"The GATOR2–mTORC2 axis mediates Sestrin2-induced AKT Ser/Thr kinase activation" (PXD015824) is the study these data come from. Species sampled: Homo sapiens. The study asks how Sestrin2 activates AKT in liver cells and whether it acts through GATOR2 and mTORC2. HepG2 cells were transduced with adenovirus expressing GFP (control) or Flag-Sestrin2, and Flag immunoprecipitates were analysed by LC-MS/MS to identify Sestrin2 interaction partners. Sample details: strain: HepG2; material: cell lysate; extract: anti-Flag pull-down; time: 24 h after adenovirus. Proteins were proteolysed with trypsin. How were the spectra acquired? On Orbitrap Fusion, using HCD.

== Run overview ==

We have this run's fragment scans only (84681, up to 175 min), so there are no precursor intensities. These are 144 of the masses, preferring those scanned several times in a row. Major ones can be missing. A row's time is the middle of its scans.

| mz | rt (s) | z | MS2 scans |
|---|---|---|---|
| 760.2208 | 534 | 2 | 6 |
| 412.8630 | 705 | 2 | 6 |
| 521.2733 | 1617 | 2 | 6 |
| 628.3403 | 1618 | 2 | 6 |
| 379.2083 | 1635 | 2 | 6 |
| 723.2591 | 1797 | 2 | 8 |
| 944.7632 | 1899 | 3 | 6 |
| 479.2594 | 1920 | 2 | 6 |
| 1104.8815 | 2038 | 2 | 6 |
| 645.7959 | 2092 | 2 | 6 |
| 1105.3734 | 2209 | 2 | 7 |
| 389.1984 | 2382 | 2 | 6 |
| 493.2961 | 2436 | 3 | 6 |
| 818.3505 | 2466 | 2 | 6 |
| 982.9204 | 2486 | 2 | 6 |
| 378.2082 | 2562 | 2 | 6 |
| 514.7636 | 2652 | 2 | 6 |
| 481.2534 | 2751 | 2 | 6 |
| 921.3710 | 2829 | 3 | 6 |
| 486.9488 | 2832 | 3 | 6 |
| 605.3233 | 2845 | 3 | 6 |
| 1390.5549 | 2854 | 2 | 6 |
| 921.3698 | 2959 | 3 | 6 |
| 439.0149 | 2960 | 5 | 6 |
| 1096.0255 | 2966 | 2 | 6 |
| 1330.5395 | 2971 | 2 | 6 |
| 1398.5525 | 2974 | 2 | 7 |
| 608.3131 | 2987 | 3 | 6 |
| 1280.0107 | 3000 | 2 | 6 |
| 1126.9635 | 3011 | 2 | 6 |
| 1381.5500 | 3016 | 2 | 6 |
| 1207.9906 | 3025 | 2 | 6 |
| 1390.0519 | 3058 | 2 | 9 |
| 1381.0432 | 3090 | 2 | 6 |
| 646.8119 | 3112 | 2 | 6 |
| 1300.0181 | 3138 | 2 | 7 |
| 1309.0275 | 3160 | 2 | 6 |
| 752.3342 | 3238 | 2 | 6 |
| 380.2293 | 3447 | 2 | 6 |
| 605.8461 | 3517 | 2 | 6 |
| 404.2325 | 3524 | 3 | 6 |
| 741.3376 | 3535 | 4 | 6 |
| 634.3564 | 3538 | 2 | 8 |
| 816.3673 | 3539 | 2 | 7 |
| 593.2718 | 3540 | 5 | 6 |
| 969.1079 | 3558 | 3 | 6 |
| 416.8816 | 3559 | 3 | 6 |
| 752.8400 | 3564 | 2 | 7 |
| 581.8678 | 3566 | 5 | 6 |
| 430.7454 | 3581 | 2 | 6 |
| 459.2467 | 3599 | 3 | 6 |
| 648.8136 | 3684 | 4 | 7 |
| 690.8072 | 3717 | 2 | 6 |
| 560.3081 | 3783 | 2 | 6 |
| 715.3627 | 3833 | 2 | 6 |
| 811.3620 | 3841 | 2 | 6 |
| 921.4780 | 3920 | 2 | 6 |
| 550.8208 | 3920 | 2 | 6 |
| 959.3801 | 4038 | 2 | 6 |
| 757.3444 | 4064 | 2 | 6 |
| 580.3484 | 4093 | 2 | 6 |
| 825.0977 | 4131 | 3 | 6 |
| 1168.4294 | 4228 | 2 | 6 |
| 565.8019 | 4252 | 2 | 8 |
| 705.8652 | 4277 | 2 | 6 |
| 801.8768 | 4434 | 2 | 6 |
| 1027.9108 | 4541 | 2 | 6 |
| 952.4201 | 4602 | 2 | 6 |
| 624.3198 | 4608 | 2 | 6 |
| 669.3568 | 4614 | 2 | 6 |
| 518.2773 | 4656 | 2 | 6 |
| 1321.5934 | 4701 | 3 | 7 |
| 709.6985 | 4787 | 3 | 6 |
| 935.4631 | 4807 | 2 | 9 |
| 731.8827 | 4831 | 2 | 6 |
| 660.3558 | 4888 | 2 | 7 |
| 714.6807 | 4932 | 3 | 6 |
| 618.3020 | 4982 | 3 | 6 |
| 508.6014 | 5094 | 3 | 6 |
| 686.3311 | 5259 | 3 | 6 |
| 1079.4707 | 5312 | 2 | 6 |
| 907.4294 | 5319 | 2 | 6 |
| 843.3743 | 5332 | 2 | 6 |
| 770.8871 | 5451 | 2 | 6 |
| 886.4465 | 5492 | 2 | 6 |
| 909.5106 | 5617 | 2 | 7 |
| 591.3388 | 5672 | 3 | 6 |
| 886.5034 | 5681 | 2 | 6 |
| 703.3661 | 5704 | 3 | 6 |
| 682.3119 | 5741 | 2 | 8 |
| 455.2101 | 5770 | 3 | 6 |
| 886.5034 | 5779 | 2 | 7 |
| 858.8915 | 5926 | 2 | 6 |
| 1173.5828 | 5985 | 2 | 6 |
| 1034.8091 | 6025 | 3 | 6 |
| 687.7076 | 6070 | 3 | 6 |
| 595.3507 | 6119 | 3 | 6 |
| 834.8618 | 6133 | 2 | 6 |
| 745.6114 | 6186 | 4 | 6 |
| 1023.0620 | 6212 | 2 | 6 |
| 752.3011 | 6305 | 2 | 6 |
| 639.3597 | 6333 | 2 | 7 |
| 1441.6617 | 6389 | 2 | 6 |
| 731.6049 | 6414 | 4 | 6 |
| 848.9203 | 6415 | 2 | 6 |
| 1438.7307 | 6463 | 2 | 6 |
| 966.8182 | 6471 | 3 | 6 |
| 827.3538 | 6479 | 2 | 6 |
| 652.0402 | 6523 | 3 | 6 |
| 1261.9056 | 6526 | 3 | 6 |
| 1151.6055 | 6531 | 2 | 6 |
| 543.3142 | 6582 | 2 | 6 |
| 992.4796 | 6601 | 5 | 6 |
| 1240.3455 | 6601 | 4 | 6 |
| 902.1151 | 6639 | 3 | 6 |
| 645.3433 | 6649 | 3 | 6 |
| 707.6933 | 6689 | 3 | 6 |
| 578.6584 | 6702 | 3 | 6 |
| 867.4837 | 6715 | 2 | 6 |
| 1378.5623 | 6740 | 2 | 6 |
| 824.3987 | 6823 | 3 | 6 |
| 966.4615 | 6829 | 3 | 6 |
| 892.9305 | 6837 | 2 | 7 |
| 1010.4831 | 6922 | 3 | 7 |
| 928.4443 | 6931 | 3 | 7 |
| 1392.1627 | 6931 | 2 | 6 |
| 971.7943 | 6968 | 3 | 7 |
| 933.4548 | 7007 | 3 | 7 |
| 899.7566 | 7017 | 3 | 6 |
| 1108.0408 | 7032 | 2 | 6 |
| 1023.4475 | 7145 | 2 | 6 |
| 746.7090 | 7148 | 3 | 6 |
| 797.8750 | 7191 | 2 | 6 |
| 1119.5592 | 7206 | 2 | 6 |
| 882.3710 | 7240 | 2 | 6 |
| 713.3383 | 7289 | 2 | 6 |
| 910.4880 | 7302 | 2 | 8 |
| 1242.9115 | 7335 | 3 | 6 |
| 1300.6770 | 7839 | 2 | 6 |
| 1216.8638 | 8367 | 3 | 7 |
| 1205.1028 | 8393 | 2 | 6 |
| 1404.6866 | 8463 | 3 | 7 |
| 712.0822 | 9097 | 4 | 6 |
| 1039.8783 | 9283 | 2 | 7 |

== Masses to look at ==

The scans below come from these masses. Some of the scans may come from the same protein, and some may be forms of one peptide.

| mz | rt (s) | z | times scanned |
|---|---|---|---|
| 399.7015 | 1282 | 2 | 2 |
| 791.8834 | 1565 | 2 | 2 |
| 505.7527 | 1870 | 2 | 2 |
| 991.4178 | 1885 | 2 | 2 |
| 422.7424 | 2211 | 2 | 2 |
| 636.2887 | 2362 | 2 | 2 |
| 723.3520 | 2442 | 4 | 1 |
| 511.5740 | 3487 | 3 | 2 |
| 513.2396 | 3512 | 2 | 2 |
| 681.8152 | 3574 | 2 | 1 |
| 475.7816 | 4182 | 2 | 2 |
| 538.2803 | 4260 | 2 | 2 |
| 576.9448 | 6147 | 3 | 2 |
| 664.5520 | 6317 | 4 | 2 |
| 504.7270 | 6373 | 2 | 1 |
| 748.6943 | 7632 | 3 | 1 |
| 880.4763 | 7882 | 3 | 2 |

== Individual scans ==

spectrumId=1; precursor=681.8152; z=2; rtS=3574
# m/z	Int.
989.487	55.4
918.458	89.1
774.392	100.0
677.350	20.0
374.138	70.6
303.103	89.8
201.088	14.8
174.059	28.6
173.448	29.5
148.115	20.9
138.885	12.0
Best candidate: [+42.0106]-MEAAGSPAATETGK
Certainty: good
From: Partner of Y14 and mago (PYM1, Q9BRP8)
Fragment assignments: b1 = 174.06, int(EA) = 201.09, b2 = 303.10, b3 = 374.14, y7 = 677.35, y8 = 774.39, y10 = 918.46, y11 = 989.49

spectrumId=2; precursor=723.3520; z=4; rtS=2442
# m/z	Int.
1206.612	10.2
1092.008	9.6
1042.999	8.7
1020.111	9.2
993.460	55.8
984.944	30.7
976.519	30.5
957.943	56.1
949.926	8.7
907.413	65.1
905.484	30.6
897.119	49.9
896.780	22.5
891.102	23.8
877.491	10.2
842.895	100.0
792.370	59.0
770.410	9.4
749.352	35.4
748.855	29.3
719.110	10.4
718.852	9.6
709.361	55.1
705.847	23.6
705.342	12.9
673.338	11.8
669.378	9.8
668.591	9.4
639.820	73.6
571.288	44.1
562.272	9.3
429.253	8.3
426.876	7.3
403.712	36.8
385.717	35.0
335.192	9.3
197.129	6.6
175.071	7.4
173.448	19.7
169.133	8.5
Best candidate: DSPGRPVPVATETSSMHGANETPSGRPR
Certainty: firm
From: Transforming acidic coiled-coil-containing protein 3 (TACC3, Q9Y6A5)
Fragment assignments: int(PV-CO) = 169.13, a2 = 175.07, int(PV) = 197.13, y6²⁺ = 335.19, y7²⁺ = 385.72, b8²⁺ = 403.71, y12³⁺ = 426.88, y16³⁺ = 562.27, y11²⁺ = 571.29, y12²⁺ = 639.82, y6 = 669.38, y13²⁺ = 705.34, b7 = 709.36, precursor-H2O⁴⁺ = 718.85, precursor-H2O⁴⁺+i = 719.11, y14²⁺ = 748.86, y14²⁺+i = 749.35, y15²⁺ = 792.37, y16²⁺ = 842.90, a9 = 877.49, y26³⁺ = 896.78, y26³⁺+i = 897.12, b9 = 905.48, y17²⁺ = 907.41, y18²⁺ = 957.94, b10 = 976.52, y19-NH3²⁺ = 984.94, y19²⁺ = 993.46, y20²⁺ = 1043.00, b12 = 1206.61

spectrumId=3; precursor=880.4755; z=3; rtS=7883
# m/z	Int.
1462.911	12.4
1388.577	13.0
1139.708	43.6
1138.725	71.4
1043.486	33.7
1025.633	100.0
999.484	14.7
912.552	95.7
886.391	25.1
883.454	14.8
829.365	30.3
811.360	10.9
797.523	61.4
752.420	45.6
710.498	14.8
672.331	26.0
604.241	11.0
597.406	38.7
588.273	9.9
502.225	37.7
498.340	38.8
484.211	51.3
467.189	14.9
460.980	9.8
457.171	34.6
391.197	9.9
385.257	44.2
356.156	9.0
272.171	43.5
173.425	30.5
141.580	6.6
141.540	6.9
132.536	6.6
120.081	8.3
Best candidate: unknown
Seems to contain ions of: TGGSAQPETPYSGPGLLIDSLVLLPR/3 at m/z 880.14, with y2 = 272.17, y3 = 385.26, y4 = 498.34, b6 = 502.23, y5 = 597.41, y7 = 797.52, b9 = 829.37, y8 = 912.55, y9 = 1025.63, y10 = 1138.73

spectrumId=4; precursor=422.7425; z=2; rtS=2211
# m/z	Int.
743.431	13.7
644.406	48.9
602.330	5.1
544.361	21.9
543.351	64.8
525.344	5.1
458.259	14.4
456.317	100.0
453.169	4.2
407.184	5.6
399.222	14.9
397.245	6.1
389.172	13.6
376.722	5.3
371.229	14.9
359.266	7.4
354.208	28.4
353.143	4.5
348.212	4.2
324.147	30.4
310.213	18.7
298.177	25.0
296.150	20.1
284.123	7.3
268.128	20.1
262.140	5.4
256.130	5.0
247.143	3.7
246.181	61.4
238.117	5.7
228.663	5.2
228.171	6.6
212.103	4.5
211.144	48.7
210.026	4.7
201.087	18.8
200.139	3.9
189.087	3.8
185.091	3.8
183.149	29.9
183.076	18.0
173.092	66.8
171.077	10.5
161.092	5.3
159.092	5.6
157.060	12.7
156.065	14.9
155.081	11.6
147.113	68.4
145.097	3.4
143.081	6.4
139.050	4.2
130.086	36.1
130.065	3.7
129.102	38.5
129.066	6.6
Best candidate: LPSTAEVK
Certainty: good
From: Nuclear factor NF-kappa-B p100 subunit (NFKB2, Q00653)
Fragment assignments: y1-H2O = 129.10, y1-NH3 = 130.09, y1 = 147.11, a2 = 183.15, b2 = 211.14, y2-H2O = 228.17, y2 = 246.18, b3 = 298.18, a4 = 371.23, b4 = 399.22

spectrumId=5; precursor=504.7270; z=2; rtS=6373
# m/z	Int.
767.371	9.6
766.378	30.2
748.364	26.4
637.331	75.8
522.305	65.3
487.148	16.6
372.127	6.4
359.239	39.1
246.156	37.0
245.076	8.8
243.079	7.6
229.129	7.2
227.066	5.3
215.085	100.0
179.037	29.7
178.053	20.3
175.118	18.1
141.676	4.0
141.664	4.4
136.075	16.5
Best candidate: C[+39.9949]VEDYLAR
Certainty: fair
From: Transforming acidic coiled-coil-containing protein 3 (TACC3, Q9Y6A5), if the peptide is right
Fragment assignments: Imm-Y = 136.08, y1 = 175.12, a2 = 215.09, int(ED-H2O) = 227.07, y2-NH3 = 229.13, b2 = 243.08, int(ED) = 245.08, y2 = 246.16, y3 = 359.24, b3 = 372.13, b4 = 487.15, y4 = 522.31, y5 = 637.33, y6-H2O = 748.36, y6 = 766.38

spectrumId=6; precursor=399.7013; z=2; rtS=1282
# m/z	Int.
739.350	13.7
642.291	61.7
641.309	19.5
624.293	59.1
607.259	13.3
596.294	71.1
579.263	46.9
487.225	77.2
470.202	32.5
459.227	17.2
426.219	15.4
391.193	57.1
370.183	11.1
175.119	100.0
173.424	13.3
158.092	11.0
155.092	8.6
Best candidate: RSEGGHR
Certainty: good
From: Thyroid hormone receptor-associated protein 3 (THRAP3, Q9Y2W1)
Fragment assignments: y1-NH3 = 158.09, y1 = 175.12, precursor-NH3²⁺ = 391.19, y4 = 426.22, b5-NH3 = 470.20, b5 = 487.23, b6-NH3 = 607.26, b6 = 624.29, y6 = 642.29

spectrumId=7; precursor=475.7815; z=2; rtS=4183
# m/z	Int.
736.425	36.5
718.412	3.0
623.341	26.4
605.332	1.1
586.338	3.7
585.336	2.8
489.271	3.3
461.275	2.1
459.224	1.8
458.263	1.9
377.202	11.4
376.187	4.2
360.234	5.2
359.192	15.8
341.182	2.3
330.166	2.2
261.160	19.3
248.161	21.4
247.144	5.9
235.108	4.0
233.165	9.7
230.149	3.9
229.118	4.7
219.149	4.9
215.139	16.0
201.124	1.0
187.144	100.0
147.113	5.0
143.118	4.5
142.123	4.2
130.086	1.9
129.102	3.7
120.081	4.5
Best candidate: TIIFVETK
Certainty: firm
From: Probable ATP-dependent RNA helicase DDX17 (DDX17, Q92841)
Fragment assignments: Imm-F = 120.08, y1-H2O = 129.10, y1-NH3 = 130.09, y1 = 147.11, a2 = 187.14, int(VE-CO) = 201.12, b2 = 215.14, int(FV-CO) = 219.15, int(VE) = 229.12, y2-H2O = 230.15, int(IF-CO) = 233.17, int(FV) = 247.14, y2 = 248.16, int(IF) = 261.16, int(VET) = 330.17, y3-H2O = 359.19, int(FVE) = 376.19, y3 = 377.20, y4-H2O = 458.26, int(IFVE) = 489.27, y5-H2O = 605.33, y5 = 623.34, y6-H2O = 718.41, y6 = 736.43

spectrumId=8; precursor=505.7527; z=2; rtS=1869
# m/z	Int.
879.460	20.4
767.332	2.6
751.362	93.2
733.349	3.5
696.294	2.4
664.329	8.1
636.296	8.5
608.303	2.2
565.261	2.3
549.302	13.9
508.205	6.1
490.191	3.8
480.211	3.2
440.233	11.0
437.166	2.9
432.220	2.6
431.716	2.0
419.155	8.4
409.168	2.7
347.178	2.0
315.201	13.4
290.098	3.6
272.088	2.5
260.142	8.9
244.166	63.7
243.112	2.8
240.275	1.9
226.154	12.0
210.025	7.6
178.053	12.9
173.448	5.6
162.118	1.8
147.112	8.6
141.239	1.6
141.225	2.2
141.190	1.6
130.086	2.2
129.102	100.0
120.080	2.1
Best candidate: MKSDSFAPK
Certainty: firm
From: Thyroid hormone receptor-associated protein 3 (THRAP3, Q9Y2W1)
Fragment assignments: Imm-F = 120.08, y1-H2O = 129.10, y1-NH3 = 130.09, y1 = 147.11, y2-H2O = 226.15, b2-NH3 = 243.11, y2 = 244.17, b2 = 260.14, int(SDS-H2O) = 272.09, int(SDS) = 290.10, y3 = 315.20, b3 = 347.18, y8-NH3²⁺ = 431.72, int(SDSF) = 437.17, y8²⁺ = 440.23, y5 = 549.30, y6 = 664.33, b6 = 696.29, y7-H2O = 733.35, y7 = 751.36, b7 = 767.33, y8 = 879.46

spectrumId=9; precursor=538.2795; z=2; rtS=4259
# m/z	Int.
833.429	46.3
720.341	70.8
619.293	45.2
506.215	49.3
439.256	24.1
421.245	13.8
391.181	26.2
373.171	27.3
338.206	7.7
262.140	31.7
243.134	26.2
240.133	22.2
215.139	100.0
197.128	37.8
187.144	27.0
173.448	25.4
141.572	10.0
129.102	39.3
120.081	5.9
Best candidate: no confident match

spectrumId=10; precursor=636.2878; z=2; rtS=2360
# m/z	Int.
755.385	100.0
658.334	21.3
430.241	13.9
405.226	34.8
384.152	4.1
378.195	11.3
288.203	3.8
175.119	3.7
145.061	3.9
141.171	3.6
Best candidate: SGAGEDPPMPASR
Certainty: good
From: Transforming acidic coiled-coil-containing protein 3 (TACC3, Q9Y6A5)
Fragment assignments: b2 = 145.06, y1 = 175.12, y7²⁺ = 378.20, b5-H2O = 384.15, y4 = 430.24, y6 = 658.33, y7 = 755.39

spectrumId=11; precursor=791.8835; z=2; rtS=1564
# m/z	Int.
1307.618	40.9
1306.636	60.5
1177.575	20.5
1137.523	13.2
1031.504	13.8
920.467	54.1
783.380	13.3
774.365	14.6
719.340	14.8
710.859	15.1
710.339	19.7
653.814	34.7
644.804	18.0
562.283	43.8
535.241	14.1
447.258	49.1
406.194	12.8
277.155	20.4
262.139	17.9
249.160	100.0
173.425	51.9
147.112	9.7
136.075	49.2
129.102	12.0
Best candidate: YLEEQKTEN[+0.9840]GKDK
Certainty: firm
From: Thyroid hormone receptor-associated protein 3 (THRAP3, Q9Y2W1)
Fragment assignments: y1-H2O = 129.10, Imm-Y = 136.08, y1 = 147.11, a2 = 249.16, y2 = 262.14, b2 = 277.16, b3 = 406.19, y4 = 447.26, b4 = 535.24, y5 = 562.28, y11-H2O²⁺ = 644.80, y11²⁺ = 653.81, y12²⁺ = 710.34, b6-NH3 = 774.37, precursor-NH3²⁺ = 783.38, y8 = 920.47, y9-NH3 = 1031.50, y10 = 1177.58, y11 = 1306.64

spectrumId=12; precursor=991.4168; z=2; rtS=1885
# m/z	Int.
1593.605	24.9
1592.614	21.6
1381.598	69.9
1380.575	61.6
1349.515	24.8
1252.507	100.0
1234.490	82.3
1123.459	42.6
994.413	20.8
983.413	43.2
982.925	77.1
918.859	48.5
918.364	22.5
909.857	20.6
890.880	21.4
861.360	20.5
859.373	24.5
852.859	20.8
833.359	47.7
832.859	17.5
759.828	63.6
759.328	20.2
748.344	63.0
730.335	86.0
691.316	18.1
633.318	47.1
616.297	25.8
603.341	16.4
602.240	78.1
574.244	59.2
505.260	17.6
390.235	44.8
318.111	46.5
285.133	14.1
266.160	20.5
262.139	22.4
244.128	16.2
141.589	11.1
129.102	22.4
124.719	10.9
Best candidate: MADFHKEEMDDQDKDK
Certainty: firm
From: Thyroid hormone receptor-associated protein 3 (THRAP3, Q9Y2W1)
Fragment assignments: y1-H2O = 129.10, y2-H2O = 244.13, y2 = 262.14, int(HK) = 266.16, int(FH) = 285.13, b3 = 318.11, y3 = 390.24, y4 = 505.26, a5 = 574.24, b5 = 602.24, y5-NH3 = 616.30, y5 = 633.32, b6 = 730.34, y6 = 748.34, y12²⁺ = 759.33, y13²⁺ = 832.86, b7 = 859.37, b15-NH3²⁺ = 909.86, b15²⁺ = 918.36, b15²⁺+i = 918.86, y8 = 994.41, y9 = 1123.46, b10 = 1234.49, y10 = 1252.51, b11 = 1349.52, y11 = 1380.58, b13 = 1592.61, b13+i = 1593.61

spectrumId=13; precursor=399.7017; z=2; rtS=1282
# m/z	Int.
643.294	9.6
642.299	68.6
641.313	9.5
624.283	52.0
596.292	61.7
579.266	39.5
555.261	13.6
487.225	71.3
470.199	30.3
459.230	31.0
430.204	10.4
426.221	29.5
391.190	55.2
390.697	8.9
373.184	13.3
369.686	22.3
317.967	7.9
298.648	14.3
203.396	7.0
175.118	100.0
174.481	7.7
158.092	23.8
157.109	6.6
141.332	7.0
Same precursor as scan 6 and at about the same time. Recurring here: that scan's b5, b6, y1, y4 and y6.
Best candidate: RSEGGHR
Certainty: firm
From: Thyroid hormone receptor-associated protein 3 (THRAP3, Q9Y2W1)
Fragment assignments: y1-H2O = 157.11, y1-NH3 = 158.09, y1 = 175.12, b3 = 373.18, precursor-H2O²⁺ = 390.70, precursor-NH3²⁺ = 391.19, y4 = 426.22, b4 = 430.20, a5 = 459.23, b5-NH3 = 470.20, b5 = 487.23, y5 = 555.26, a6 = 596.29, b6 = 624.28, y6 = 642.30

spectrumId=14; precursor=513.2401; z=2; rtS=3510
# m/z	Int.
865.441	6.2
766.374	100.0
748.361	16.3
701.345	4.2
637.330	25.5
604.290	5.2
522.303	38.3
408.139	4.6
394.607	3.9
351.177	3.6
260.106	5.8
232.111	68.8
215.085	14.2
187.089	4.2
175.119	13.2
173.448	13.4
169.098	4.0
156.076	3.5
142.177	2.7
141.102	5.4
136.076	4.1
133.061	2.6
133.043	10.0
Best candidate: C[+57.0215]VEDYLAR
Certainty: firm
From: Transforming acidic coiled-coil-containing protein 3 (TACC3, Q9Y6A5)
Fragment assignments: a1 = 133.04, Imm-Y = 136.08, y1 = 175.12, a2 = 232.11, b2 = 260.11, int(EDY) = 408.14, y4 = 522.30, y5 = 637.33, y6-H2O = 748.36, y6 = 766.37, y7 = 865.44

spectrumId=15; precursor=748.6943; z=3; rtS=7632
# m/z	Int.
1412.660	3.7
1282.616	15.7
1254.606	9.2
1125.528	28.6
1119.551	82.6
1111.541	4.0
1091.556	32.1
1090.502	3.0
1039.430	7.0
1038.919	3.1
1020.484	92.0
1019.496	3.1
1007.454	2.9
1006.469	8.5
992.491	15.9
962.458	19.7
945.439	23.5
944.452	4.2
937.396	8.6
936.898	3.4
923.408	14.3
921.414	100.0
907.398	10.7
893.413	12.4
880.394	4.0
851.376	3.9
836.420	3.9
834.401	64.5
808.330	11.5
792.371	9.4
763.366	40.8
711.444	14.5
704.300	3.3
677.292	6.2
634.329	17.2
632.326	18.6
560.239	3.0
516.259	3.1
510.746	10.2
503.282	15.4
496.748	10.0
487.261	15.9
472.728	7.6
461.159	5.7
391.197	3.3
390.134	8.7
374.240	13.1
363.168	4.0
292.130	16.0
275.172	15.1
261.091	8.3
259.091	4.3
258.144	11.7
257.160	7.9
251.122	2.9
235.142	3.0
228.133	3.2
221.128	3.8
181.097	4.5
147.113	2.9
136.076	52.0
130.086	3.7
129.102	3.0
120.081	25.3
Best candidate: IMDRFEEVVYQAMEEVQK
Certainty: firm
From: Transforming acidic coiled-coil-containing protein 3 (TACC3, Q9Y6A5)
Fragment assignments: Imm-F = 120.08, y1-H2O = 129.10, y1-NH3 = 130.09, Imm-Y = 136.08, y1 = 147.11, int(VQ) = 228.13, y2-H2O = 257.16, y2-NH3 = 258.14, int(EE) = 259.09, int(ME) = 261.09, y2 = 275.17, int(YQ) = 292.13, int(YQA) = 363.17, y3 = 374.24, int(MEE) = 390.13, int(VYQ) = 391.20, y8-H2O²⁺ = 472.73, y4 = 503.28, b8²⁺ = 510.75, b4 = 516.26, y5 = 632.33, y6 = 763.37, b6 = 792.37, y7 = 834.40, b7 = 921.41, y8-H2O = 944.45, y8-NH3 = 945.44, y8 = 962.46, a8 = 992.49, b8 = 1020.48, a9 = 1091.56, b9 = 1119.55, y9 = 1125.53, b10 = 1282.62

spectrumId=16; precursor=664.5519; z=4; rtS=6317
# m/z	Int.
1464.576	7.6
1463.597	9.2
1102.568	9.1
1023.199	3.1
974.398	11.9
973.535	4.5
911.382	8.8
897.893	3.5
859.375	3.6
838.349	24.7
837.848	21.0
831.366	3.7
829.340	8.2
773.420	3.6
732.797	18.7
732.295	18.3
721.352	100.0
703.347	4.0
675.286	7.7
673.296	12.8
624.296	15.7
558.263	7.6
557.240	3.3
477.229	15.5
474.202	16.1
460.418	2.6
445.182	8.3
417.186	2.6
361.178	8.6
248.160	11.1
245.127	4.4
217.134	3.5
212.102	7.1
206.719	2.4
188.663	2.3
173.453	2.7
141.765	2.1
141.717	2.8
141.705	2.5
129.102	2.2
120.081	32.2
Best candidate: GSYHLDWDKMDDPNFIPFGGDTK
Certainty: firm
From: Transforming acidic coiled-coil-containing protein 3 (TACC3, Q9Y6A5)
Fragment assignments: Imm-F = 120.08, y1-H2O = 129.10, int(PN) = 212.10, int(PF-CO) = 217.13, int(PF) = 245.13, y2 = 248.16, y7²⁺ = 361.18, a4 = 417.19, b4 = 445.18, y5 = 477.23, b5 = 558.26, y6 = 624.30, b6 = 673.30, y7-H2O = 703.35, y7 = 721.35, b12²⁺ = 732.30, b12²⁺+i = 732.80, b14-NH3²⁺ = 829.34, b14²⁺ = 837.85, b14²⁺+i = 838.35, b7 = 859.38, b15²⁺ = 911.38, b8 = 974.40, b12 = 1463.60

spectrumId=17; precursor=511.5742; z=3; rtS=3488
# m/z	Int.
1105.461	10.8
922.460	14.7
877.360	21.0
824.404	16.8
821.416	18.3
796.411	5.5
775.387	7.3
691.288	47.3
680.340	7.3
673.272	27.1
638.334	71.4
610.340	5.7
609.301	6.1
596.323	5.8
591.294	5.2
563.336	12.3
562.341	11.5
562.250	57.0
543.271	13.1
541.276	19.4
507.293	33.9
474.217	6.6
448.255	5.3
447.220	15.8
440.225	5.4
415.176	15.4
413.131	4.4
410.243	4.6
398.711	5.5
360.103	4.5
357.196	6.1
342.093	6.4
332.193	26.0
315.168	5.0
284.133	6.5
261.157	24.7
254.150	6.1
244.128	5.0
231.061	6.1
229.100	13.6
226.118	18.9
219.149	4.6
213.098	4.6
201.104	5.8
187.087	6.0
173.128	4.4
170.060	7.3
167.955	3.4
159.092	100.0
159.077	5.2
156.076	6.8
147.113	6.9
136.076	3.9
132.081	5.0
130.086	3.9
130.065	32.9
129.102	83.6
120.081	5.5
Best candidate: EGIKPMWEDDANK
Certainty: firm
From: Eukaryotic translation initiation factor 4E type 2 (EIF4E2, O60573)
Fragment assignments: y1-H2O = 129.10, y1-NH3 = 130.09, y1 = 147.11, a2 = 159.08, Imm-W = 159.09, int(PM-CO) = 201.10, int(PM) = 229.10, int(DD) = 231.06, y2-NH3 = 244.13, b5-H2O²⁺ = 254.15, y2 = 261.16, y3-NH3 = 315.17, y3 = 332.19, int(EDD-H2O) = 342.09, int(KPM) = 357.20, int(EDD) = 360.10, b4-H2O = 410.24, y4 = 447.22, b5-H2O = 507.29, int(KPMW) = 543.27, y5 = 562.25, b6-H2O = 638.33, y6-H2O = 673.27, y6 = 691.29, b7-H2O = 824.40, y7 = 877.36, y9 = 1105.46

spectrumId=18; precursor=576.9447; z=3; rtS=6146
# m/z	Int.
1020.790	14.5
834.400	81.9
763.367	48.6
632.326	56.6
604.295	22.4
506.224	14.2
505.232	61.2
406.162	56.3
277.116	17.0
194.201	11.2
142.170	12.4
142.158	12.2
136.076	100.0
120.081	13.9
Compared with scan 15, this peptide measures about 515.25 Da lighter. Shared peaks include scan 15's y5, y6 and y7. Shifted by that mass: scan 15's b6 to 277.12 (b2 here), b7 to 406.16 (b3 here), b8 to 505.23 (b4 here), b9 to 604.30 (b5 here).
Best candidate: FEEVVYQAMEEVQK
Certainty: firm
From: Transforming acidic coiled-coil-containing protein 3 (TACC3, Q9Y6A5)
Fragment assignments: Imm-F = 120.08, Imm-Y = 136.08, b2 = 277.12, b3 = 406.16, b4 = 505.23, b5 = 604.30, y5 = 632.33, y6 = 763.37, y7 = 834.40

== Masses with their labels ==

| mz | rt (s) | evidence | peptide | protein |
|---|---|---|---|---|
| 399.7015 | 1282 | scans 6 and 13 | RSEGGHR | THRAP3 |
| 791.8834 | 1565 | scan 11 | YLEEQKTEN[+0.9840]GKDK | THRAP3 |
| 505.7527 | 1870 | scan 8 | MKSDSFAPK | THRAP3 |
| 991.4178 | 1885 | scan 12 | MADFHKEEMDDQDKDK | THRAP3 |
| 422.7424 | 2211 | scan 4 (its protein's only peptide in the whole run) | LPSTAEVK | NFKB2 (rests on one peptide) |
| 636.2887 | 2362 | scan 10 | SGAGEDPPMPASR | TACC3 |
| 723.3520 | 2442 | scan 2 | DSPGRPVPVATETSSMHGANETPSGRPR | TACC3 |
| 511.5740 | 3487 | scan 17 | EGIKPMWEDDANK | EIF4E2 |
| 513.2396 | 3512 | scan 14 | C[+57.0215]VEDYLAR | TACC3 |
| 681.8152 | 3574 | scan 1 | [+42.0106]-MEAAGSPAATETGK | PYM1 |
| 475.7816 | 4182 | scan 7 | TIIFVETK | DDX17 |
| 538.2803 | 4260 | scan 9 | no label | - |
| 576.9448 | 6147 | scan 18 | FEEVVYQAMEEVQK | TACC3 |
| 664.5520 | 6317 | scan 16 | GSYHLDWDKMDDPNFIPFGGDTK | TACC3 |
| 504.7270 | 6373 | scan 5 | C[+39.9949]VEDYLAR (uncertain) | TACC3, if the peptide is right |
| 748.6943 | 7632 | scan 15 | IMDRFEEVVYQAMEEVQK | TACC3 |
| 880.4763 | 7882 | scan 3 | no label | - |

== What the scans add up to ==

- Scans 2, 10, 14, 15, 16 and 18: 6 peptides of Transforming acidic coiled-coil-containing protein 3 (TACC3, Q9Y6A5). These scans cover residues 388-423, 569-596, 675-692 and 749-756 of its 838 residues. Scan 5 may belong here too.
- Scans 6, 8, 11, 12 and 13: 4 peptides of Thyroid hormone receptor-associated protein 3 (THRAP3, Q9Y2W1). These scans cover residues 348-360, 388-396, 422-437 and 507-513 of its 955 residues.